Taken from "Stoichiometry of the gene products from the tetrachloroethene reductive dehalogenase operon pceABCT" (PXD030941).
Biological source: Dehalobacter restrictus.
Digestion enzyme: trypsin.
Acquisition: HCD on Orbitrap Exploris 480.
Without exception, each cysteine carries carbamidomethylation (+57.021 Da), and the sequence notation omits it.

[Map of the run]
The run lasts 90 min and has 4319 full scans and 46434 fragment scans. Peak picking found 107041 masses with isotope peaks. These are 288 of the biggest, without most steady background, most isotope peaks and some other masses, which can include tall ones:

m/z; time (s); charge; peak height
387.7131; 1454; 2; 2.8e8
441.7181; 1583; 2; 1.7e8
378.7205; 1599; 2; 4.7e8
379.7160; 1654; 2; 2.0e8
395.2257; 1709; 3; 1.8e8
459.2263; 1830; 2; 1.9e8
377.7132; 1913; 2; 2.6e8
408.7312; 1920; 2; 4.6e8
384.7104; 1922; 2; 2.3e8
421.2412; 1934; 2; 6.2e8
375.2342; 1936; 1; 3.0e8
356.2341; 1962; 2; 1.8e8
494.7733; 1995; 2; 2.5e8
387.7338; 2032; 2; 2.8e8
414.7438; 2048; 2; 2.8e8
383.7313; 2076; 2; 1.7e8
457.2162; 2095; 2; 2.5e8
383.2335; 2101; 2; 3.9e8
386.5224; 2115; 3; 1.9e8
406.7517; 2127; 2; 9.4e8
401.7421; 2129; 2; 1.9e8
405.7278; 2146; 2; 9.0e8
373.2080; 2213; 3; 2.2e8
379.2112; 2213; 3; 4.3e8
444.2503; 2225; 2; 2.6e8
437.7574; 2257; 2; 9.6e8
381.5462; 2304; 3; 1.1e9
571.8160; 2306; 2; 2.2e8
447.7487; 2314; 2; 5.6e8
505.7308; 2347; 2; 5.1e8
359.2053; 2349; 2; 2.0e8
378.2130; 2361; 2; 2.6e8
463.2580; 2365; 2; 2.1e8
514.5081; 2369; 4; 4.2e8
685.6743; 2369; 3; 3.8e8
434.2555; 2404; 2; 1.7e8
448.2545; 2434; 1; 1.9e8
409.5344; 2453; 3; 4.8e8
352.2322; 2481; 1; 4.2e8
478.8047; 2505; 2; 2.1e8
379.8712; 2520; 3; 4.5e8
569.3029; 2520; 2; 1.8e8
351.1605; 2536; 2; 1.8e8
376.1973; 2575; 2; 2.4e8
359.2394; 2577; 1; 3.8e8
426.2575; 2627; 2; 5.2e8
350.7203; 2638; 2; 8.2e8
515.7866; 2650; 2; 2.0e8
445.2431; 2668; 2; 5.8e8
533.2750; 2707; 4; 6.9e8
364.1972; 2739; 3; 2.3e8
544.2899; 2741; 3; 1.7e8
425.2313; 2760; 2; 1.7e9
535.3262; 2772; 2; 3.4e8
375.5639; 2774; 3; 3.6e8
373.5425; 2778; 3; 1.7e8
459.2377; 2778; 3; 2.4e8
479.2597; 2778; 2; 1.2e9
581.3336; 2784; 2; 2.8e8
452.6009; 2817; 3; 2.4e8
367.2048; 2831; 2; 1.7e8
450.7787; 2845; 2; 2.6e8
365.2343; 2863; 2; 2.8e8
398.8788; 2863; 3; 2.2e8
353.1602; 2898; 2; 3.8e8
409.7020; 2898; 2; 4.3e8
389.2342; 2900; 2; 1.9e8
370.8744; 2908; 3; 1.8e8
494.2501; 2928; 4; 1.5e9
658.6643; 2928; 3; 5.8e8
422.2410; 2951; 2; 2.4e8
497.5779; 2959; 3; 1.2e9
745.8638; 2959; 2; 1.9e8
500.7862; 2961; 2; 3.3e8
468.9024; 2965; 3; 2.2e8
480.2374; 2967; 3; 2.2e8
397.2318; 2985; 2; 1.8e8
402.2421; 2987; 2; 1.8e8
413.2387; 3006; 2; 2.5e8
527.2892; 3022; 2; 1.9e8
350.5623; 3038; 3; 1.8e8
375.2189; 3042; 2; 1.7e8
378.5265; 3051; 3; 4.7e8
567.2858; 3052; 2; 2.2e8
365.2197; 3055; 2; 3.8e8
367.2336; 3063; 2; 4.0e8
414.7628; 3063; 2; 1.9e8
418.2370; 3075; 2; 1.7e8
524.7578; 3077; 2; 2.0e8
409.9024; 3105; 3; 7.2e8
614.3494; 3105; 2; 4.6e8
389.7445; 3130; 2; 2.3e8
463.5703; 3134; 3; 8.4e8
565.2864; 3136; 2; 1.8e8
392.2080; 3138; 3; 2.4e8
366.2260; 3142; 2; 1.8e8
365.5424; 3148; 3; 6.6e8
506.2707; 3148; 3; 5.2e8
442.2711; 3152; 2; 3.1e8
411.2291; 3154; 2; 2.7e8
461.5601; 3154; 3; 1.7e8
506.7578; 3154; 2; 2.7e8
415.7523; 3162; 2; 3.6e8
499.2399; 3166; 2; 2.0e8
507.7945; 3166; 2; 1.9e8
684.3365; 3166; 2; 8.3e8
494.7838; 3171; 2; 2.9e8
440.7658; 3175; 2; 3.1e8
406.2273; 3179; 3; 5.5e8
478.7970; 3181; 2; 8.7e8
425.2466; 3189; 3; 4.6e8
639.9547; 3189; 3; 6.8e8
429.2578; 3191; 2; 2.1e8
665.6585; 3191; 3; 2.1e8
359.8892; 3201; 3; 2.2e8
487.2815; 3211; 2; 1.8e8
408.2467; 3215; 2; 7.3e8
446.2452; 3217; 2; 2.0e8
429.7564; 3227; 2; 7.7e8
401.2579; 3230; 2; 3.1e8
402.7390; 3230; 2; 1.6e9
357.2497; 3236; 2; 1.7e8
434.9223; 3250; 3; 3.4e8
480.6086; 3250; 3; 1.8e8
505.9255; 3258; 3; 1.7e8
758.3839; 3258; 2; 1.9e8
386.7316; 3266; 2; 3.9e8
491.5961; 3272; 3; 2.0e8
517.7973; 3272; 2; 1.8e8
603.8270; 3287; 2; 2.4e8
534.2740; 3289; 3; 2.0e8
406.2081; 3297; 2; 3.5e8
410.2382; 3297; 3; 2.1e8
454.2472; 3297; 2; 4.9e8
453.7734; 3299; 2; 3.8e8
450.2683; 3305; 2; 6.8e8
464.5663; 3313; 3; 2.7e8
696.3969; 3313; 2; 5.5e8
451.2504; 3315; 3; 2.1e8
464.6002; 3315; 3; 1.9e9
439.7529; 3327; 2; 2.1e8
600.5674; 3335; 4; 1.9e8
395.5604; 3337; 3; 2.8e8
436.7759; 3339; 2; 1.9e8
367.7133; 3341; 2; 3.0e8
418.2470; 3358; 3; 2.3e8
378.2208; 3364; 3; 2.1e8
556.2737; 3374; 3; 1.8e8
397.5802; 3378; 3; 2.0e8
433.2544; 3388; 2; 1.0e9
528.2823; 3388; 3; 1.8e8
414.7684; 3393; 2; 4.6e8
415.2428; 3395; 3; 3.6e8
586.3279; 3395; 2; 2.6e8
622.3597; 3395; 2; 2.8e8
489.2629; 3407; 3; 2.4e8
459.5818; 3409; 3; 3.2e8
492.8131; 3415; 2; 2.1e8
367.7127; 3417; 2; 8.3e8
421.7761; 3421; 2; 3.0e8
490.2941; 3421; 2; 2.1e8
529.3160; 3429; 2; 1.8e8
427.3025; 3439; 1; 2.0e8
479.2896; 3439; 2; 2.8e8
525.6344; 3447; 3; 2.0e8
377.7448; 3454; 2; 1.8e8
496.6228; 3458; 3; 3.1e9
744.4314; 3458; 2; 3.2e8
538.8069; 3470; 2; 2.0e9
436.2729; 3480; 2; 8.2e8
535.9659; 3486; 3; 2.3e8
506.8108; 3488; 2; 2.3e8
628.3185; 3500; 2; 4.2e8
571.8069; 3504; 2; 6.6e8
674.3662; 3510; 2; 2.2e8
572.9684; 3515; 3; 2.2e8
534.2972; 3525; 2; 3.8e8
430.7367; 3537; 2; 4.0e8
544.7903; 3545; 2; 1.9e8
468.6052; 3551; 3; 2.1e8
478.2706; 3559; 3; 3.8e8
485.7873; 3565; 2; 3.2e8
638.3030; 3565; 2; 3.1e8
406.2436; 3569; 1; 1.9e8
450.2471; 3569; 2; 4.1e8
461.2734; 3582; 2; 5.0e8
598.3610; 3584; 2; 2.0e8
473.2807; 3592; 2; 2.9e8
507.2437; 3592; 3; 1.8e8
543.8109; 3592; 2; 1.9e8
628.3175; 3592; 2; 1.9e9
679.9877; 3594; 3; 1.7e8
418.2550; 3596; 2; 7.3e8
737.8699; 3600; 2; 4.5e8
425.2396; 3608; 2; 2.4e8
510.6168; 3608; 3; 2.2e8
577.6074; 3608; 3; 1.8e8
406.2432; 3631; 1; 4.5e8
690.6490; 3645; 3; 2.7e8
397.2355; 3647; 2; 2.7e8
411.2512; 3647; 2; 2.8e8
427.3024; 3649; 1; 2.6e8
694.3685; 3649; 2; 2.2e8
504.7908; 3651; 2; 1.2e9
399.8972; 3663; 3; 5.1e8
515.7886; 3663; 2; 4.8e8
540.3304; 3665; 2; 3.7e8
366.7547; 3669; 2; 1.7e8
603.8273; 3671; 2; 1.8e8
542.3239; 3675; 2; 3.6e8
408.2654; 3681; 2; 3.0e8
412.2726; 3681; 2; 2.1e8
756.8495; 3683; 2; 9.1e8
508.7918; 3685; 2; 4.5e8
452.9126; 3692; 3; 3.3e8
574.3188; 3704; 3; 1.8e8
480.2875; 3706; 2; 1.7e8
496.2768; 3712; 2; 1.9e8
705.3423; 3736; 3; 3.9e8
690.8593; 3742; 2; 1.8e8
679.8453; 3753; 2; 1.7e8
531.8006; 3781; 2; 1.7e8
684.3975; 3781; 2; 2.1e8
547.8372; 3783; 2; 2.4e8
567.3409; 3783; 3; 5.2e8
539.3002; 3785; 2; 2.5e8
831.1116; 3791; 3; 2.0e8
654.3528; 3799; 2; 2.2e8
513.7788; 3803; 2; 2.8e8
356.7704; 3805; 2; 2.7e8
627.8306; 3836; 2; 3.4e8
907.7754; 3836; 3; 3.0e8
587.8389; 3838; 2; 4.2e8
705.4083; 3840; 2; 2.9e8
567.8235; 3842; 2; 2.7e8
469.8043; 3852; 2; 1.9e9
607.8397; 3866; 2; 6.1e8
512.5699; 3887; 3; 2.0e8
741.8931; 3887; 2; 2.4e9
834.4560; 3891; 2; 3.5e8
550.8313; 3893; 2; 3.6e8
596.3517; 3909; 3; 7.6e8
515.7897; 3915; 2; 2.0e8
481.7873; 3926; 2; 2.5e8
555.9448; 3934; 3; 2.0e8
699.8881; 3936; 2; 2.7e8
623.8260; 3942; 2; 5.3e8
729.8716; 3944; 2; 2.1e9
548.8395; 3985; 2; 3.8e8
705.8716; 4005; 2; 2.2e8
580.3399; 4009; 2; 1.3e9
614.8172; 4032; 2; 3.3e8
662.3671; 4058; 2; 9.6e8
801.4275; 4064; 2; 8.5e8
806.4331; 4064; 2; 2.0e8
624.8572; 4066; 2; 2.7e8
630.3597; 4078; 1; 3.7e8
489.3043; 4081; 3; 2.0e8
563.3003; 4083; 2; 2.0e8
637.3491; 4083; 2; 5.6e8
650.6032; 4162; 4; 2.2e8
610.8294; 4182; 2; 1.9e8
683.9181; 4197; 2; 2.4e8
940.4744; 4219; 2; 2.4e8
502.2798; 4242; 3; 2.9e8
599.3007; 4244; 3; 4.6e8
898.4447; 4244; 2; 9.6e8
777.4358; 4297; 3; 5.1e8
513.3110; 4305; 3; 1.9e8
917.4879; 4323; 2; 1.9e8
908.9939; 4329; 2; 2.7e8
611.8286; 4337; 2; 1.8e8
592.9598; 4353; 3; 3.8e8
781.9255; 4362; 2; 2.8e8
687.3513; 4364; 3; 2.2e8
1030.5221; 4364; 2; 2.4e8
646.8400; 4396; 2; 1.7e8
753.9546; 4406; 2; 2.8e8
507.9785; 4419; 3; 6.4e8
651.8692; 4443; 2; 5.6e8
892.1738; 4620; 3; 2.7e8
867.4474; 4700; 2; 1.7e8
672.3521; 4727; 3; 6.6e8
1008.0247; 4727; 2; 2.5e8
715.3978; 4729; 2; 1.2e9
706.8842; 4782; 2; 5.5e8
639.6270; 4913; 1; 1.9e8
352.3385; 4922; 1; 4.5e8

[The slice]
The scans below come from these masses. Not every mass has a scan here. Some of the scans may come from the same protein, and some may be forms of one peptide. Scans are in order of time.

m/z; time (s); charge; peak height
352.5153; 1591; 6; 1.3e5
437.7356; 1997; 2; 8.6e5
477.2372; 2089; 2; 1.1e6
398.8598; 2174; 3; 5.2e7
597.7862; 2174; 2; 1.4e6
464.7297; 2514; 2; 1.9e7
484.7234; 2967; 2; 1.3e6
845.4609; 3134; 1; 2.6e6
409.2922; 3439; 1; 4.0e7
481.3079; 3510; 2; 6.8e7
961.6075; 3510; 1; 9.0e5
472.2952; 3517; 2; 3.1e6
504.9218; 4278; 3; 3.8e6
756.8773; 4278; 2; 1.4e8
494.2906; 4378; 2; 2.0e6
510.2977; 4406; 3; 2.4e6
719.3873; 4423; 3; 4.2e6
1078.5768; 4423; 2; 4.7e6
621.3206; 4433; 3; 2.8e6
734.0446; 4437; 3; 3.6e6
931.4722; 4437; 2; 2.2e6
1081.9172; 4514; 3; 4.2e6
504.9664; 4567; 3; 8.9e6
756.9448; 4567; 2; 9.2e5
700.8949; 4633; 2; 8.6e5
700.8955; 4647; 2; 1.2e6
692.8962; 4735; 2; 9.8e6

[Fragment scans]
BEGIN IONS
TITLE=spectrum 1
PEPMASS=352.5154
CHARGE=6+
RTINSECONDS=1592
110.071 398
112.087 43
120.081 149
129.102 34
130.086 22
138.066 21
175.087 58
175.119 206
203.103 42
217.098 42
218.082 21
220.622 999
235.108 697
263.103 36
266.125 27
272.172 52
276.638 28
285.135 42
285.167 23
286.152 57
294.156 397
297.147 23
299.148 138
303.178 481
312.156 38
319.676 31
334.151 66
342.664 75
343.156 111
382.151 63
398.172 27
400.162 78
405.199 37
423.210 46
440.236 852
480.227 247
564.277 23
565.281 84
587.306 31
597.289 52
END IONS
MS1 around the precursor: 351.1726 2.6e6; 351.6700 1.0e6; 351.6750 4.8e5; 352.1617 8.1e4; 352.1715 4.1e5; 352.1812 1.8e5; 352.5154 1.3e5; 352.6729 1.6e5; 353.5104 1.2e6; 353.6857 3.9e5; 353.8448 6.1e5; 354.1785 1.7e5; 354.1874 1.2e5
Annotation: no ion series assigned
Assignment: unidentified

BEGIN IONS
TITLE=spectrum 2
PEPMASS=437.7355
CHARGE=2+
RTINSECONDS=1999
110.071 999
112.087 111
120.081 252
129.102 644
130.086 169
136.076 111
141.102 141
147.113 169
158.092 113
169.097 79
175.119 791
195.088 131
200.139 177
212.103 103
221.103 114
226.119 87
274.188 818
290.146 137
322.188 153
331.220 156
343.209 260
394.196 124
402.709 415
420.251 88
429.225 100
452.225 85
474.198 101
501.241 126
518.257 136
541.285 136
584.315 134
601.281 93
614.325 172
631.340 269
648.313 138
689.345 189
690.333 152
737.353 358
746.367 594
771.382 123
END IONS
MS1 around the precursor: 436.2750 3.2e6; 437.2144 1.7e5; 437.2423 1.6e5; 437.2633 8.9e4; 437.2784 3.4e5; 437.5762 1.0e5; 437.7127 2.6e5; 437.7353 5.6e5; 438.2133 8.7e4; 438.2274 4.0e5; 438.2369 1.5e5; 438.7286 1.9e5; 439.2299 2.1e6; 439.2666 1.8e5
Annotation:
112.087  imm. R-NH3
158.092  y1-NH3
175.119  y1
226.119  b2-H2O
274.188  y2
429.225  p-NH3++
518.257  y4
601.281  b5
631.340  y5
746.367  y6
Assignment: KDIEDVR
Estimated probability: 99%

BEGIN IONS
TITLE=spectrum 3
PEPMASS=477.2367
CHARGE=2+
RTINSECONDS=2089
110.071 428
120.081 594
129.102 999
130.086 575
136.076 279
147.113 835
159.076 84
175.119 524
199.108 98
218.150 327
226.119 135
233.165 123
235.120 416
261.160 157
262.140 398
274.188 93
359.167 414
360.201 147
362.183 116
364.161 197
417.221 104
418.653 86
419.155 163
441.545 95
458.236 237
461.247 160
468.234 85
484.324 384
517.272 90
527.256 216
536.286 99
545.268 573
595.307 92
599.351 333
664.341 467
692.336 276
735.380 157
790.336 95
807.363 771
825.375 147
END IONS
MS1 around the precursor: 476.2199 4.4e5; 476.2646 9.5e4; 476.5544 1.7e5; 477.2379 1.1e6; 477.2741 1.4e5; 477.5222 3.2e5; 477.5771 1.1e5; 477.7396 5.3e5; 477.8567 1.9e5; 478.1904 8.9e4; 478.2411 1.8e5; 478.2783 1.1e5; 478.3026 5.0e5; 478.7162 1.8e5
Annotation:
120.081  imm. F
129.102  y1-H2O
130.086  y1-NH3
147.113  y1
262.140  y2
359.167  b3
458.236  b4
468.234  p-H2O++
517.272  a5
527.256  b5-H2O
545.268  b5
595.307  y5
664.341  a6
692.336  b6
790.336  b7-NH3
807.363  b7
Assignment: RSDVSFDK
Estimated probability: 99%

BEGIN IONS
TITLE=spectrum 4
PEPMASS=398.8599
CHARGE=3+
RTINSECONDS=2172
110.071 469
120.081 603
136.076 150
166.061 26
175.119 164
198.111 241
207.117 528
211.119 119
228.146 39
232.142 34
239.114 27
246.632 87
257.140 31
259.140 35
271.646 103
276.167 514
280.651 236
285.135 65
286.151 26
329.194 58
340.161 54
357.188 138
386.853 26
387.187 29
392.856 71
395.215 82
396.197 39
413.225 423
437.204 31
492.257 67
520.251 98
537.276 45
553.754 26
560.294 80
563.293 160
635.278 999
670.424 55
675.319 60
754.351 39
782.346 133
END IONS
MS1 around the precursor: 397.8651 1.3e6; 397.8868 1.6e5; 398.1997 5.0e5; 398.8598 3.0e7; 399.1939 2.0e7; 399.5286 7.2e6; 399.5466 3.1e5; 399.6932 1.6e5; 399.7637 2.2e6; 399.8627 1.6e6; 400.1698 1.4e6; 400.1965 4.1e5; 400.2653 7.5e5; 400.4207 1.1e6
Annotation:
110.071  imm. H
120.081  imm. F
136.076  imm. Y
175.119  y1
198.111  y3-H2O++
207.117  y3++
211.119  b2-NH3
228.146  b2
239.114  internal HT
257.140  internal FH-CO
259.140  y2-NH3
271.646  y4-H2O++
276.167  y2
280.651  y4++
285.135  internal FH
286.151  internal RE
329.194  a3
340.161  b3-NH3
357.188  b3
392.856  p-H2O+++
395.215  y3-H2O
396.197  y3-NH3
413.225  y3
492.257  a4
520.251  b4
553.754  y8-NH3++
560.294  y4
635.278  b5
675.319  y5
754.351  a6
782.346  b6
Assignment: AREYDFHTR
Estimated probability: 99%

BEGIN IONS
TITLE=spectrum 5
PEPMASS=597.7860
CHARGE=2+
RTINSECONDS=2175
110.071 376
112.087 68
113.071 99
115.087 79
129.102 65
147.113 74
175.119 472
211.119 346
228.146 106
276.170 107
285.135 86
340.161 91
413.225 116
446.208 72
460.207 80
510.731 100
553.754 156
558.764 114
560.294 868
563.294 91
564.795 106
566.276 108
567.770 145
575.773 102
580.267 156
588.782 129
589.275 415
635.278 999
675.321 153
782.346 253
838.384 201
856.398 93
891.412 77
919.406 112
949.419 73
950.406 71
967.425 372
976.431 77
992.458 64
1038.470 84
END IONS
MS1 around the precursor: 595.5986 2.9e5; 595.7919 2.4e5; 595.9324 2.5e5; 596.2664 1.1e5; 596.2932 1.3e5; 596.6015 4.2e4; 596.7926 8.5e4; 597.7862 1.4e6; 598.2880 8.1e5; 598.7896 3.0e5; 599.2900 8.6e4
Same neutral mass as scan 4, in a different charge state and at about the same time. Shared peaks include that scan's b2, b5, b6, y1, y2, y3, y4 and y5.
Annotation:
110.071  imm. H
112.087  imm. R-NH3
175.119  y1
211.119  b2-NH3
228.146  b2
276.170  y2
285.135  internal FH
340.161  b3-NH3
413.225  y3
460.207  b7++
510.731  b8++
553.754  y8-NH3++
560.294  y4
588.782  p-H2O++
589.275  p-NH3++
635.278  b5
675.321  y5
782.346  b6
838.384  y6
891.412  a7
919.406  b7
949.419  y7-H2O
950.406  y7-NH3
967.425  y7
Assignment: AREYDFHTR
Estimated probability: 99%

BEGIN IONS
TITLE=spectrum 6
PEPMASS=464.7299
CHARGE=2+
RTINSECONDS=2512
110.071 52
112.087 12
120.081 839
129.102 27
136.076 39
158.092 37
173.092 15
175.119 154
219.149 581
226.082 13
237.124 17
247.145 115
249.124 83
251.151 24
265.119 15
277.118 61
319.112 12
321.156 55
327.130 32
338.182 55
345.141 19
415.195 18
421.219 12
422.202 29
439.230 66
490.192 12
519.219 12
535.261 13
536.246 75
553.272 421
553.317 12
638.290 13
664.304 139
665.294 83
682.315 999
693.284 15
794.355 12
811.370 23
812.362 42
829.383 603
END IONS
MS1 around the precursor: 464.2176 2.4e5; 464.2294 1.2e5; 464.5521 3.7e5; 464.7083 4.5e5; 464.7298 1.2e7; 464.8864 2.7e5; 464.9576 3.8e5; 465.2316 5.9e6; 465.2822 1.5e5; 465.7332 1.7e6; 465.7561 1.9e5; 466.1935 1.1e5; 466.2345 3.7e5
Annotation:
112.087  imm. R-NH3
120.081  imm. F
136.076  imm. Y
158.092  y1-NH3
175.119  y1
219.149  a2
237.124  internal TY-CO
247.145  b2
249.124  internal FE-CO
265.119  internal TY
277.118  internal FE
321.156  y2-NH3
327.130  internal ENT-H2O
338.182  y2
345.141  internal ENT
415.195  y6++
421.219  y3-H2O
422.202  y3-NH3
439.230  y3
535.261  y4-H2O
536.246  y4-NH3
553.272  y4
664.304  y5-H2O
665.294  y5-NH3
682.315  y5
811.370  y6-H2O
812.362  y6-NH3
829.383  y6
Assignment: VFENTYR
Estimated probability: 99%

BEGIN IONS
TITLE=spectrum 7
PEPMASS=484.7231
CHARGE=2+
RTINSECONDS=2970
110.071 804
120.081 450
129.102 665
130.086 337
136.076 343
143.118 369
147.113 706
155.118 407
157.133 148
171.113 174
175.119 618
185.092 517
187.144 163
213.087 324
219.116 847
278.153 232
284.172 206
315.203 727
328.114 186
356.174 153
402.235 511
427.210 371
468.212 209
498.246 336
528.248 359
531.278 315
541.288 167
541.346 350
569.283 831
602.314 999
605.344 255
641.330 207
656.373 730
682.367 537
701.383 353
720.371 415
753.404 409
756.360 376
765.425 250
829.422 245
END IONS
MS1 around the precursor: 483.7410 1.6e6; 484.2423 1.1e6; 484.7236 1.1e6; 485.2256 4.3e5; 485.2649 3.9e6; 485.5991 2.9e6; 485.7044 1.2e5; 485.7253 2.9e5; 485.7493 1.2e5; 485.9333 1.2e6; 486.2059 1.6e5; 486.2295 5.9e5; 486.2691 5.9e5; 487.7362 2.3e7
Annotation:
129.102  y1-H2O
130.086  y1-NH3
136.076  imm. Y
147.113  y1
185.092  a2
213.087  b2
278.153  y2
328.114  b3
427.210  y7++
528.248  y4
641.330  y5
756.360  y6
Assignment: DPDISYMK
Estimated probability: 99%
Another precursor seems to contribute: FAHAAALAVAESPAK [z=3] - y3 315.203, b3 356.174, y4 402.235, b5 498.246, y5 531.278, b6 569.283, y6 602.314, b7 682.367, y7 701.383, b8 753.404

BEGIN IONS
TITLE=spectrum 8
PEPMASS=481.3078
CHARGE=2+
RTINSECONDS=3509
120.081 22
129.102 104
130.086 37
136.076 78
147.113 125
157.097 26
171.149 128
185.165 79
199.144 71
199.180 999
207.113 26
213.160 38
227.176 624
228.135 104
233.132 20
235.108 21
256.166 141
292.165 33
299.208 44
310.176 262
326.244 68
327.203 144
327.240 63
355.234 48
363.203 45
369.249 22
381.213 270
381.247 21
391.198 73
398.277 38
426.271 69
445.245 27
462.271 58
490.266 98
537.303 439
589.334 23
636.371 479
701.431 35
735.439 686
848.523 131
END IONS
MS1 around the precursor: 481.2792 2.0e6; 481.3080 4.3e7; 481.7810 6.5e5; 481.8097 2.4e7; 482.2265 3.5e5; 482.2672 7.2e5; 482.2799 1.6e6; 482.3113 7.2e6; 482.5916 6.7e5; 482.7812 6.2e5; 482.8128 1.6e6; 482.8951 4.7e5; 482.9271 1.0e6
Annotation:
129.102  y1-H2O
130.086  y1-NH3
136.076  imm. Y
147.113  y1
157.097  internal VG
171.149  internal VV-CO
185.165  internal LV-CO
199.144  internal VV
199.180  a2
207.113  internal AY-CO
213.160  internal LV
227.176  b2
228.135  internal GVA
235.108  internal AY
256.166  internal VVG
292.165  y2-H2O
310.176  y2
326.244  b3
327.203  internal VGVA
355.234  internal VVGV
363.203  y3-H2O
369.249  internal LVVG
381.213  y3
391.198  internal GVAY
462.271  y4-H2O
537.303  y5
636.371  y6
735.439  y7
848.523  y8
Assignment: LLVVGVAYK
Estimated probability: 99%

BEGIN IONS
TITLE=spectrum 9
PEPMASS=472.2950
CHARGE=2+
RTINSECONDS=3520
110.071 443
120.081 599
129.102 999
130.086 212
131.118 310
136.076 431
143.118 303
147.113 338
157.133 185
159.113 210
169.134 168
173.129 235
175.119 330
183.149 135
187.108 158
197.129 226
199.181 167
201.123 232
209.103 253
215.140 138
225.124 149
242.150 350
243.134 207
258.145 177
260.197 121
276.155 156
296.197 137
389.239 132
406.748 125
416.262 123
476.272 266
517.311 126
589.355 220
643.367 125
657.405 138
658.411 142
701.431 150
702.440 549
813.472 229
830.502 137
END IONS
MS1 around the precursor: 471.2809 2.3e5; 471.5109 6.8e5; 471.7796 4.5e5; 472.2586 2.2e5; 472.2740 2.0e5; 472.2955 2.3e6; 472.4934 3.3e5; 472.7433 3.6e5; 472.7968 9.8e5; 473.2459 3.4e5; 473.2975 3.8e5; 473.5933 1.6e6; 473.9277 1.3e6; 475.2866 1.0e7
Annotation:
129.102  y1-H2O
130.086  y1-NH3
147.113  y1
225.124  b2-NH3
242.150  b2
258.145  y2-H2O
276.155  y2
389.239  y3
406.748  y7-H2O++
476.272  y4
589.355  y5
702.440  y6
813.472  y7-NH3
830.502  y7
Assignment: IQLLSIEK
Estimated probability: 99%

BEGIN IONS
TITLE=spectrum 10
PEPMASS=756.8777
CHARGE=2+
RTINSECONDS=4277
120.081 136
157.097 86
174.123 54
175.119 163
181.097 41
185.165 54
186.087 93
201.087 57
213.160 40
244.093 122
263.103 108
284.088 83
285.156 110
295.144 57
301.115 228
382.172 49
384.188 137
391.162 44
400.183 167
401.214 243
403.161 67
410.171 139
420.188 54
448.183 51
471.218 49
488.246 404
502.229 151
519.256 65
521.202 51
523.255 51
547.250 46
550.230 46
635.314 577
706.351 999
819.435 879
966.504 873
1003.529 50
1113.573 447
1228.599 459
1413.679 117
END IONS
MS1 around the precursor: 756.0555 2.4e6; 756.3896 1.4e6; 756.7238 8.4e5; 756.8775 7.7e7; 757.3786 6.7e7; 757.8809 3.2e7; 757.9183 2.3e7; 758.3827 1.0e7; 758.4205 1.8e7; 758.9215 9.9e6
Annotation:
120.081  imm. F
157.097  b2
175.119  y1
186.087  internal GQ
244.093  internal QD
263.103  internal DF
285.156  b3
295.144  internal FF
301.115  internal GQD
382.172  b4-H2O
384.188  y3-NH3
391.162  internal QDF
400.183  b4
401.214  y3
410.171  internal DFF
448.183  internal GQDF
471.218  y4-NH3
488.246  y4
519.256  a5
523.255  internal DFFL
547.250  b5
635.314  y5
706.351  y6
819.435  y7
966.504  y8
1113.573  y9
1228.599  y10
1413.679  y12
Assignment: VGQDFFLAFSPER
Estimated probability: 99%

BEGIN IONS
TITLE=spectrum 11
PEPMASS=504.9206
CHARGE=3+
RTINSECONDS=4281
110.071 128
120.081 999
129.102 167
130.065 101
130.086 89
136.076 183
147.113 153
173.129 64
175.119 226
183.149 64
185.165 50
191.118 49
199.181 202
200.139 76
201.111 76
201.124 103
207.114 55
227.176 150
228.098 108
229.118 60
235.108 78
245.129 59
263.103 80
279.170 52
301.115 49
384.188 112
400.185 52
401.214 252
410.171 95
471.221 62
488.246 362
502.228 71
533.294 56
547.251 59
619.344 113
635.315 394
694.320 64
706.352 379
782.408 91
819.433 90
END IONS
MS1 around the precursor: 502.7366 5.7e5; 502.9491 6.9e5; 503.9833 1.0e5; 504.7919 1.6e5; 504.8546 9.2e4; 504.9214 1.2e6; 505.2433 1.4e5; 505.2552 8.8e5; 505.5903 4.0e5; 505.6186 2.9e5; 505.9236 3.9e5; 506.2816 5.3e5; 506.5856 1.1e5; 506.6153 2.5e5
Same neutral mass as scan 10, in a different charge state and at about the same time. Shared peaks include scan 10's b4, b5, y1, y3, y4, y5, y6 and y7.
Annotation:
120.081  imm. F
129.102  a2
175.119  y1
201.111  y3++
207.114  internal FS-CO
235.108  internal FS
263.103  internal DF
301.115  internal GQD
384.188  y3-NH3
400.185  b4
401.214  y3
410.171  internal DFF
471.221  y4-NH3
488.246  y4
547.251  b5
635.315  y5
694.320  b6
706.352  y6
819.433  y7
Assignment: VGQDFFLAFSPER
Estimated probability: 99%

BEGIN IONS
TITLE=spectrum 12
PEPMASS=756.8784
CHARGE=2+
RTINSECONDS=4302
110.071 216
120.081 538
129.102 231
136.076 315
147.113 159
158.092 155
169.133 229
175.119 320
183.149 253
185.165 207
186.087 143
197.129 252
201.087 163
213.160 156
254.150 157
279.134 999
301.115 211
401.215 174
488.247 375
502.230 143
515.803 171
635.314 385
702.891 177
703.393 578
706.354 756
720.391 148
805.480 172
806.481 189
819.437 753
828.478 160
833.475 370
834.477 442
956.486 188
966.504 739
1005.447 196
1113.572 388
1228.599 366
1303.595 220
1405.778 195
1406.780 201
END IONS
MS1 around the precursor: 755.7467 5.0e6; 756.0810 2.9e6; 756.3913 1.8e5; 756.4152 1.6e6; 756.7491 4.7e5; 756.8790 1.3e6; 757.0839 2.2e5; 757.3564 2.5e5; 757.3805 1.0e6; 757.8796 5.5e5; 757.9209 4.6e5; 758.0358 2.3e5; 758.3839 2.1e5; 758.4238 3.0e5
Same precursor as scan 10 and at about the same time. Shared peaks include that scan's y3, y4, y5, y6, y7, y8, y9 and y10.
Annotation:
120.081  imm. F
129.102  a2
158.092  y1-NH3
175.119  y1
186.087  internal GQ
301.115  internal GQD
401.215  y3
488.247  y4
635.314  y5
706.354  y6
819.437  y7
966.504  y8
1113.572  y9
1228.599  y10
Assignment: VGQDFFLAFSPER
Estimated probability: 99%

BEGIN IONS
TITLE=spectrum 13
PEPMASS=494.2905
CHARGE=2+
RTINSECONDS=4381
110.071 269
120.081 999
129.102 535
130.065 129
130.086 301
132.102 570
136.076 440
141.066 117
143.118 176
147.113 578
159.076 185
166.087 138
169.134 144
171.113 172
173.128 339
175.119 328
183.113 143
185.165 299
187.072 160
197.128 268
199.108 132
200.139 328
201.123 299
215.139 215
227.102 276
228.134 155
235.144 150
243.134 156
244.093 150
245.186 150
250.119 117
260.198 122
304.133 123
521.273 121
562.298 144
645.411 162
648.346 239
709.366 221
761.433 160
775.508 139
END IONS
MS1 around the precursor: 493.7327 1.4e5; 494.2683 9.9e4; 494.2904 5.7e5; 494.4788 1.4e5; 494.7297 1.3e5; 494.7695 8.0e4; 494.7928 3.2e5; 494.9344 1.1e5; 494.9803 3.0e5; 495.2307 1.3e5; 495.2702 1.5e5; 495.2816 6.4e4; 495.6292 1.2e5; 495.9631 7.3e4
Annotation: no ion series assigned
Assignment: unassigned

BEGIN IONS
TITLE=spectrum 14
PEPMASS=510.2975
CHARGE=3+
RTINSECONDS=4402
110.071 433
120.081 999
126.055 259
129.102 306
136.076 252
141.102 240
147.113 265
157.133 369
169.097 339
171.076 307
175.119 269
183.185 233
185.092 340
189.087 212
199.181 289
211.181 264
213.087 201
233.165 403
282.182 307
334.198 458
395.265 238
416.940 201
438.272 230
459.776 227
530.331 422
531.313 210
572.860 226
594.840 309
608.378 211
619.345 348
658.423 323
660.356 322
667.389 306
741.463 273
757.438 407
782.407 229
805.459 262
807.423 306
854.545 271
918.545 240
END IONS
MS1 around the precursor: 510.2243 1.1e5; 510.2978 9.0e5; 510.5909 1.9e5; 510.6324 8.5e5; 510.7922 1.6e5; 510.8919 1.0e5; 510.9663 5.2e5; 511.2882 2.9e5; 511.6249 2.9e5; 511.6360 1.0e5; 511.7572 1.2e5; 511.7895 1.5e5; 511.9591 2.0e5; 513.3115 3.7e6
Annotation:
129.102  y1-H2O
147.113  y1
189.087  a2
438.272  y11+++
459.776  y7++
572.860  y9++
608.378  y10++
658.423  y5
741.463  y6-CH4SO
805.459  y6
854.545  y7-CH4SO
918.545  y7
Assignment: ESPALIIM(+15.99)ELLRK
Estimated probability: 99%

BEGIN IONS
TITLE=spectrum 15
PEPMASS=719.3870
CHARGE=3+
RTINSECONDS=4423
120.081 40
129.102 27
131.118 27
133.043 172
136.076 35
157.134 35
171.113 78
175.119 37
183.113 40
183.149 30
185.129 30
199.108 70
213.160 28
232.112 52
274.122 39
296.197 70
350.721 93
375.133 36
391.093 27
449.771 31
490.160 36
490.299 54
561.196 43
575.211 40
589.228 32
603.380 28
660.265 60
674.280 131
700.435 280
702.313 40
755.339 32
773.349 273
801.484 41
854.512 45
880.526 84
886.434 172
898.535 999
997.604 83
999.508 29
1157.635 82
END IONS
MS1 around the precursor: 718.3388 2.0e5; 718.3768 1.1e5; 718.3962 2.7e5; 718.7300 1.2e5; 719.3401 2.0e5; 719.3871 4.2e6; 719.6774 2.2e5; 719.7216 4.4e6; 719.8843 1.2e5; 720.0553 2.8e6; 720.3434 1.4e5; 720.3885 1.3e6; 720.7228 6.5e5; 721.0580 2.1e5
Annotation:
133.043  imm. C(cam)
157.134  a2
171.113  internal PT-CO
175.119  y1
185.129  b2
199.108  internal PT
213.160  internal VI
274.122  internal IC
350.721  y6++
375.133  internal CDV
391.093  internal DCD
449.771  y8++
490.160  internal DCDV
490.299  y4
575.211  b5
603.380  y5
674.280  b6
700.435  y6
755.339  b7-H2O
773.349  b7
801.484  y7
880.526  y8-H2O
886.434  b8
898.535  y8
997.604  y9
999.508  b9
1157.635  y10
Assignment: LADCDVVIICVPTPLTITR
Estimated probability: 99%

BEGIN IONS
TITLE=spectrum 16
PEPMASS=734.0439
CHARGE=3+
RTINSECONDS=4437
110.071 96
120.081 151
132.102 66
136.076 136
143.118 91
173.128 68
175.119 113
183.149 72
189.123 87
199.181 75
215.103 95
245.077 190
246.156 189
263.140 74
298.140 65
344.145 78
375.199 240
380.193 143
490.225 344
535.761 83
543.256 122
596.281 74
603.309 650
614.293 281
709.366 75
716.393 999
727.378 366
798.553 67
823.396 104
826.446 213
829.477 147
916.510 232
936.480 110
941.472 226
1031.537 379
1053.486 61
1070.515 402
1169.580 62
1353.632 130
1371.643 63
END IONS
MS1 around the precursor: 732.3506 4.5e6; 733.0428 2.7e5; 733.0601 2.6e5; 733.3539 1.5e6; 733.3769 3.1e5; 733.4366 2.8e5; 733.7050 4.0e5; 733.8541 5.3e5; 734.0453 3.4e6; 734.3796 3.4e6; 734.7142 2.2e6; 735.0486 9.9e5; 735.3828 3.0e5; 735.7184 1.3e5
Annotation:
110.071  imm. H
136.076  imm. Y
175.119  y1
215.103  internal VD
245.077  internal DE
246.156  y2
344.145  internal VDE
375.199  y3
380.193  b3
490.225  y4
535.761  b9++
543.256  b4
596.281  b5-H2O
603.309  y5
614.293  b5
709.366  b6-H2O
716.393  y6
727.378  b6
826.446  b7
829.477  y7
916.510  y8
941.472  b8
1031.537  y9
1070.515  b9
1169.580  b10
1353.632  b12-H2O
1371.643  b12
Assignment: ELHYAIVDEVDSILIDEAR
Estimated probability: 99%

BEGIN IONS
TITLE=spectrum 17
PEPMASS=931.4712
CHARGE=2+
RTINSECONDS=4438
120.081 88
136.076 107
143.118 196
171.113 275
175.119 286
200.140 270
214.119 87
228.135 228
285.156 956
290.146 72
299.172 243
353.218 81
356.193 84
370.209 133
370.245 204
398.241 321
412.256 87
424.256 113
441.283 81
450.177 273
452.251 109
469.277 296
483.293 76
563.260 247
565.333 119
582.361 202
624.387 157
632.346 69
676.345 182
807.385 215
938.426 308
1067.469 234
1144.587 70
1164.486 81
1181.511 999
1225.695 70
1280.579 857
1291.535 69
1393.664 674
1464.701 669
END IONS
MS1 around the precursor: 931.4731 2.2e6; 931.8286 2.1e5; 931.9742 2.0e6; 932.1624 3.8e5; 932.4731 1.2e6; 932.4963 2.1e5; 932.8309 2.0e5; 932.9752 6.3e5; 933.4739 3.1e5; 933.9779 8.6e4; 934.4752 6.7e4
Annotation:
143.118  a2
171.113  b2
175.119  y1
200.140  internal NI-CO
214.119  internal VN
228.135  internal NI
285.156  b3
290.146  y2
299.172  internal NIA
370.245  a4
398.241  b4
412.256  internal NIAL
441.283  a5
450.177  y3
452.251  b5-NH3
469.277  b5
563.260  y4
565.333  b6-NH3
582.361  b6
676.345  y5
807.385  y6
938.426  y7
1067.469  y8
1164.486  y9-NH3
1181.511  y9
1280.579  y10
1393.664  y11
1464.701  y12
Assignment: AVNIALVNEMMLLCDR
Estimated probability: 99%

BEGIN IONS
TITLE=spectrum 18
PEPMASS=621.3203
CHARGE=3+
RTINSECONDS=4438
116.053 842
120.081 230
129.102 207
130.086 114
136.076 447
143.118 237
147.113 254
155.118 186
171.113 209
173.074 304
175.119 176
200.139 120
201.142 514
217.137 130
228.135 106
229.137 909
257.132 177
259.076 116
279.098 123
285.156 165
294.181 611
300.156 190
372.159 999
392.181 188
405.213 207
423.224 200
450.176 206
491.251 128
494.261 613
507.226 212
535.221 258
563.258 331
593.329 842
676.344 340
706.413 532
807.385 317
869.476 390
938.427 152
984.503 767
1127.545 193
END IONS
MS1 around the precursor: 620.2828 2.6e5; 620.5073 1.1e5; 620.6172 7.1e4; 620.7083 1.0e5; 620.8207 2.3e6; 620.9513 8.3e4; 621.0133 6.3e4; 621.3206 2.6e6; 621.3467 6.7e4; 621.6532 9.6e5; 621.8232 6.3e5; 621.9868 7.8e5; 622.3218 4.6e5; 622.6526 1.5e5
The same neutral mass as scan 17, at another charge and at about the same time. Recurring here: scan 17's b2, b3, y1, y3, y4, y5, y6 and y7.
Annotation:
143.118  a2
171.113  b2
175.119  y1
285.156  b3
450.176  y3
563.258  y4
676.344  y5
807.385  y6
938.427  y7
Assignment: AVNIALVNEMMLLCDR
Estimated probability: 90%

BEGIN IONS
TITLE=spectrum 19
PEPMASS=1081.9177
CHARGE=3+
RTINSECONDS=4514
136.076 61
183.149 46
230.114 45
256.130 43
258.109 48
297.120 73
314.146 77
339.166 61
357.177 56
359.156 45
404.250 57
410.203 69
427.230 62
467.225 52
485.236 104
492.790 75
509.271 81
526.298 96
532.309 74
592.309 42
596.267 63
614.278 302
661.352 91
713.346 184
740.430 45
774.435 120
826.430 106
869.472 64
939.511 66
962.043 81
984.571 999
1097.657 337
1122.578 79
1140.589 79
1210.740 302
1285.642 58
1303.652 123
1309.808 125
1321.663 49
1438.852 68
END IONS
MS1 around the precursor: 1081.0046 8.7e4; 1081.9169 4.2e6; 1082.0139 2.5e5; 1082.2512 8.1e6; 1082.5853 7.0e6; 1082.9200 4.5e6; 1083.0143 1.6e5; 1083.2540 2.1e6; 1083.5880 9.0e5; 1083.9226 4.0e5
Annotation:
136.076  imm. Y
230.114  internal TQ
256.130  internal PGT
258.109  internal QE
297.120  b3-NH3
314.146  b3
339.166  internal QEV-H2O
357.177  internal QEV
359.156  internal TQE
404.250  y4
410.203  b4-NH3
427.230  b4
485.236  internal PGTTQ
492.790  y9++
509.271  b5-NH3
526.298  b5
532.309  y5
614.278  internal PGTTQE
661.352  y6
740.430  b7
774.435  y7
869.472  b8
962.043  y18++
984.571  y9
1097.657  y10
1140.589  b11-H2O
1210.740  y11
1303.652  b12-H2O
1309.808  y12
1321.663  b12
1438.852  y13
Assignment: QGQLVTLESTTYPGTTQEVILPILEQSGLK
Estimated probability: 99%

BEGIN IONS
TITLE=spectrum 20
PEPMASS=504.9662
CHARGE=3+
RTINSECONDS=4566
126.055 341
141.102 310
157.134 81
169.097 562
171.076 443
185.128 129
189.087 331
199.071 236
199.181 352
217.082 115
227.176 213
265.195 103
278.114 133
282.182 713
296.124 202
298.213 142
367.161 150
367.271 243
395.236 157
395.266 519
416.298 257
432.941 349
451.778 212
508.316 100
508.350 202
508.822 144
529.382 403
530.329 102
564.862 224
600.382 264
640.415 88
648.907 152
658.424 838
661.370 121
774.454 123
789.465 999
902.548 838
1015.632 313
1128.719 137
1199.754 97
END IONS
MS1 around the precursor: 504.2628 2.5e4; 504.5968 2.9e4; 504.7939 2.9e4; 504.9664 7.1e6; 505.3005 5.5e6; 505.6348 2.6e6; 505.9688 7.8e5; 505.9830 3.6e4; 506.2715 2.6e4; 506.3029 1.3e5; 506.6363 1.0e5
Against scan 14, this peptide measures about 15.99 Da lighter. Shared peaks include scan 14's y5. Shifted by that mass, divided by the ion's charge: that scan's y6 to 789.465, y7 to 902.548, y7++ to 451.778, y9++ to 564.862, y10++ to 600.382.
Annotation:
141.102  internal PA-CO
157.134  internal AL-CO
169.097  internal PA
185.128  internal AL
189.087  a2
199.071  b2-H2O
199.181  internal LI-CO
217.082  b2
227.176  internal LI
265.195  y4++
282.182  internal PAL
296.124  b3-H2O
298.213  internal ALI
367.161  b4-H2O
395.236  y6++
395.266  internal PALI
416.298  y3
432.941  y11+++
451.778  y7++
508.316  y8++
508.350  internal PALII
529.382  y4
564.862  y9++
600.382  y10++
640.415  y5-H2O
648.907  y11++
658.424  y5
789.465  y6
902.548  y7
1015.632  y8
1128.719  y9
1199.754  y10
Assignment: ESPALIIMELLRK
Estimated probability: 99%

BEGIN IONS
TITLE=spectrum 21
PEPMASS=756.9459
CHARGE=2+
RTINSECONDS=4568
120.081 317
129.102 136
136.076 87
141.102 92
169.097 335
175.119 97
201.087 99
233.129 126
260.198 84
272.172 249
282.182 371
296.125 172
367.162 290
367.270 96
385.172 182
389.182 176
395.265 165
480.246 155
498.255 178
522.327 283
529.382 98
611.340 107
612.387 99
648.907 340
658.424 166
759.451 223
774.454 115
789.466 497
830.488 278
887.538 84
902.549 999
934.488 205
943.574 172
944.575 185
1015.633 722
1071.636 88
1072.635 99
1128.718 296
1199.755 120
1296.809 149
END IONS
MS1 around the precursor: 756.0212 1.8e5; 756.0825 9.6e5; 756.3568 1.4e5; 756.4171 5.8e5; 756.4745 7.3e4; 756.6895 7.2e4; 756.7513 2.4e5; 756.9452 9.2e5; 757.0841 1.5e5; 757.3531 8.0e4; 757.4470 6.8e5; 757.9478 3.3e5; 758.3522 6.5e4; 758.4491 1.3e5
The same neutral mass as scan 20, at another charge and at about the same time. The peaks in common include scan 20's y4, y5, y6, y7, y8, y9, y10 and y11++.
Annotation:
129.102  y1-H2O
141.102  internal PA-CO
169.097  internal PA
282.182  internal PAL
296.125  b3-H2O
367.162  b4-H2O
385.172  b4
395.265  internal PALI
480.246  b5-H2O
498.255  b5
529.382  y4
611.340  b6
648.907  y11++
658.424  y5
789.466  y6
902.549  y7
1015.633  y8
1128.718  y9
1199.755  y10
1296.809  y11
Assignment: ESPALIIMELLRK
Estimated probability: 99%
Another precursor seems to contribute: KITDIDTFPYQIAFNLIPR [z=3] - y1 175.119, y2 272.172, y5 612.387, y6 759.451, y7 830.488, b8 934.488, y8 943.574, y9 1071.636

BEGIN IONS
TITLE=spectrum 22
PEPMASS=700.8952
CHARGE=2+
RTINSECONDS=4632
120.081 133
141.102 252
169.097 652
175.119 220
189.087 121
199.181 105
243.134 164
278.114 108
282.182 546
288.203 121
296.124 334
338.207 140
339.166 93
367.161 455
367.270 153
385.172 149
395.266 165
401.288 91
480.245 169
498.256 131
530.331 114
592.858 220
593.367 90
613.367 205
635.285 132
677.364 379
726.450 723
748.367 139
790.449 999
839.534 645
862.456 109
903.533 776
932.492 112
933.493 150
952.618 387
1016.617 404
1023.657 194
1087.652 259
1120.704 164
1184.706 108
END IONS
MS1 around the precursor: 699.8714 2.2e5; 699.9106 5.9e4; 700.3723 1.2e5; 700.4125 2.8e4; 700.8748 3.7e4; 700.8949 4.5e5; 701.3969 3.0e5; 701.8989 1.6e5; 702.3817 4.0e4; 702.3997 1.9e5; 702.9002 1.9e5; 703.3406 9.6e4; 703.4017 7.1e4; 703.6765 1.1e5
Relative to scan 14, the neutral mass is about 128.09 Da lighter. Moved by the same mass: scan 14's y5 to 530.331 (y4 here), y6 to 677.364 (y5 here), y7 to 790.449 (y6 here).
Annotation:
141.102  internal PA-CO
169.097  internal PA
175.119  y1
189.087  a2
243.134  internal EL
282.182  internal PAL
288.203  y2
296.124  b3-H2O
367.161  b4-H2O
385.172  b4
395.266  internal PALI
401.288  y3
480.245  b5-H2O
498.256  b5
530.331  y4
592.858  y10++
613.367  y5-CH4SO
677.364  y5
726.450  y6-CH4SO
790.449  y6
839.534  y7-CH4SO
903.533  y7
952.618  y8-CH4SO
1016.617  y8
1023.657  y9-CH4SO
1087.652  y9
1120.704  y10-CH4SO
1184.706  y10
Assignment: ESPALIIM(+15.99)ELLR
Estimated probability: 99%

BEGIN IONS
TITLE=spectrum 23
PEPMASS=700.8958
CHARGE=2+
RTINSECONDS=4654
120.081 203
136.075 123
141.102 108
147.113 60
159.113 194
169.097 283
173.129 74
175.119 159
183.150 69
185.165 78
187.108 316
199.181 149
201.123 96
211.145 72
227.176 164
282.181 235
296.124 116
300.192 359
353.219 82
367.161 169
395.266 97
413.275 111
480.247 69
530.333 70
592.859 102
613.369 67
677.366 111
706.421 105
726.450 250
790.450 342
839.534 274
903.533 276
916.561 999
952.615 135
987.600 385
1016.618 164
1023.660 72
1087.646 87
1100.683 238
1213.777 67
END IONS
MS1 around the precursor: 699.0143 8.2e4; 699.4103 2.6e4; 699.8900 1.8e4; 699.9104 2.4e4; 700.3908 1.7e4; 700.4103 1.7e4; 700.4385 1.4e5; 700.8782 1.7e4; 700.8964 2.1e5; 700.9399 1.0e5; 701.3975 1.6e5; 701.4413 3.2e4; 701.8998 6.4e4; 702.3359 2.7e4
Same precursor as scan 22 and at about the same time. Recurring here: that scan's y1, y4, y5, y6, y7, y8, y9 and y10++.
Annotation:
175.119  y1
282.181  internal PAL
296.124  b3-H2O
367.161  b4-H2O
395.266  internal PALI
480.247  b5-H2O
530.333  y4
592.859  y10++
613.369  y5-CH4SO
677.366  y5
706.421  b7-H2O
726.450  y6-CH4SO
790.450  y6
839.534  y7-CH4SO
903.533  y7
952.615  y8-CH4SO
1016.618  y8
1023.660  y9-CH4SO
1087.646  y9
Assignment: ESPALIIM(+15.99)ELLR
Estimated probability: 99%

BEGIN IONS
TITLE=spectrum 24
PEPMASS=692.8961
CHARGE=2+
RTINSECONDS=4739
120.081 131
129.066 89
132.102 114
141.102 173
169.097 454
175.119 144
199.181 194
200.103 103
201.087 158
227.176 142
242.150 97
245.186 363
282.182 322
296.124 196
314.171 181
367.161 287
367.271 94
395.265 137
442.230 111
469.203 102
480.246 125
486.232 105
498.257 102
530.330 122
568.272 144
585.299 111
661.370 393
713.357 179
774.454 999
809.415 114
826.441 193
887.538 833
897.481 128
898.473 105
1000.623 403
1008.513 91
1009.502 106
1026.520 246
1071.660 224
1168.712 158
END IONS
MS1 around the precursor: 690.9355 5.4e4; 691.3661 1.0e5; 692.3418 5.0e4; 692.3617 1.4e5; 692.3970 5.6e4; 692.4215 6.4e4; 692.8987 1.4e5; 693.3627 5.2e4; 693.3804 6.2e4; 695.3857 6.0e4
Relative to scan 22, the neutral mass is about 16.00 Da lighter. Recurring here: scan 22's b5, y1 and y4. Moved by the same mass: scan 22's y5 to 661.370, y6 to 774.454, y7 to 887.538, y8 to 1000.623, y9 to 1071.660.
Annotation:
141.102  internal PA-CO
169.097  internal PA
175.119  y1
199.181  internal LI-CO
227.176  internal LI
282.182  internal PAL
296.124  b3-H2O
367.161  b4-H2O
395.265  internal PALI
480.246  b5-H2O
498.257  b5
530.330  y4
661.370  y5
774.454  y6
887.538  y7
1000.623  y8
1071.660  y9
1168.712  y10
Assignment: ESPALIIMELLR
Estimated probability: 99%

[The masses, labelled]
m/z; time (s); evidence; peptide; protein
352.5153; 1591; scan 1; not assigned; -
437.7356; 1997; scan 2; KDIEDVR; Nucleotide sugar dehydrogenase (A0A857DMD6)
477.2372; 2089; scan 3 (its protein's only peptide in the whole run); RSDVSFDK; flgB (rests on one peptide)
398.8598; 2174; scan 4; AREYDFHTR; Nucleotide sugar dehydrogenase (A0A857DMD6)
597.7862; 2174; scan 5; AREYDFHTR; Nucleotide sugar dehydrogenase (A0A857DMD6)
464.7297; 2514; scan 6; VFENTYR; Nucleotide sugar dehydrogenase (A0A857DMD6)
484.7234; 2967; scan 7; DPDISYMK; Nucleotide sugar dehydrogenase (A0A857DMD6)
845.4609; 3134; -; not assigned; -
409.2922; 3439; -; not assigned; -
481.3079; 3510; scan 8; LLVVGVAYK; Nucleotide sugar dehydrogenase (A0A857DMD6)
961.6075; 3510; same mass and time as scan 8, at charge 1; LLVVGVAYK; Nucleotide sugar dehydrogenase (A0A857DMD6)
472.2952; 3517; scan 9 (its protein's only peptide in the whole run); IQLLSIEK; Uncharacterized protein (A0A857DG66) (rests on one peptide)
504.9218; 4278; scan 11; VGQDFFLAFSPER; Nucleotide sugar dehydrogenase (A0A857DMD6)
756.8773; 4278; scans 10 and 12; VGQDFFLAFSPER; Nucleotide sugar dehydrogenase (A0A857DMD6)
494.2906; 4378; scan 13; not assigned; -
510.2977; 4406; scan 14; ESPALIIM(+15.99)ELLRK; Nucleotide sugar dehydrogenase (A0A857DMD6)
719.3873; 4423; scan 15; LADCDVVIICVPTPLTITR; Nucleotide sugar dehydrogenase (A0A857DMD6)
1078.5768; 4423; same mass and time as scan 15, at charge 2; LADCDVVIICVPTPLTITR; Nucleotide sugar dehydrogenase (A0A857DMD6)
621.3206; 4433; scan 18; AVNIALVNEMMLLCDR; Nucleotide sugar dehydrogenase (A0A857DMD6)
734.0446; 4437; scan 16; ELHYAIVDEVDSILIDEAR; -
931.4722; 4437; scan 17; AVNIALVNEMMLLCDR; Nucleotide sugar dehydrogenase (A0A857DMD6)
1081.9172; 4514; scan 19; QGQLVTLESTTYPGTTQEVILPILEQSGLK; Nucleotide sugar dehydrogenase (A0A857DMD6)
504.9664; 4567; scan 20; ESPALIIMELLRK; Nucleotide sugar dehydrogenase (A0A857DMD6)
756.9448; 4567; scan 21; ESPALIIMELLRK; Nucleotide sugar dehydrogenase (A0A857DMD6)
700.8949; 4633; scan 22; ESPALIIM(+15.99)ELLR; Nucleotide sugar dehydrogenase (A0A857DMD6)
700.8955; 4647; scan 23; ESPALIIM(+15.99)ELLR; Nucleotide sugar dehydrogenase (A0A857DMD6)
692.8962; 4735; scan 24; ESPALIIMELLR; Nucleotide sugar dehydrogenase (A0A857DMD6)

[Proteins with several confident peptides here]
- Scans 2, 4, 5, 6, 7, 8, 10, 11, 12, 14, 15, 17, 18, 19, 20, 21, 22, 23 and 24: 11 peptides of Nucleotide sugar dehydrogenase (GQ588_13375, A0A857DMD6). These scans cover residues 98-124, 136-178, 231-253, 297-305 and 341-369 of its 451 residues.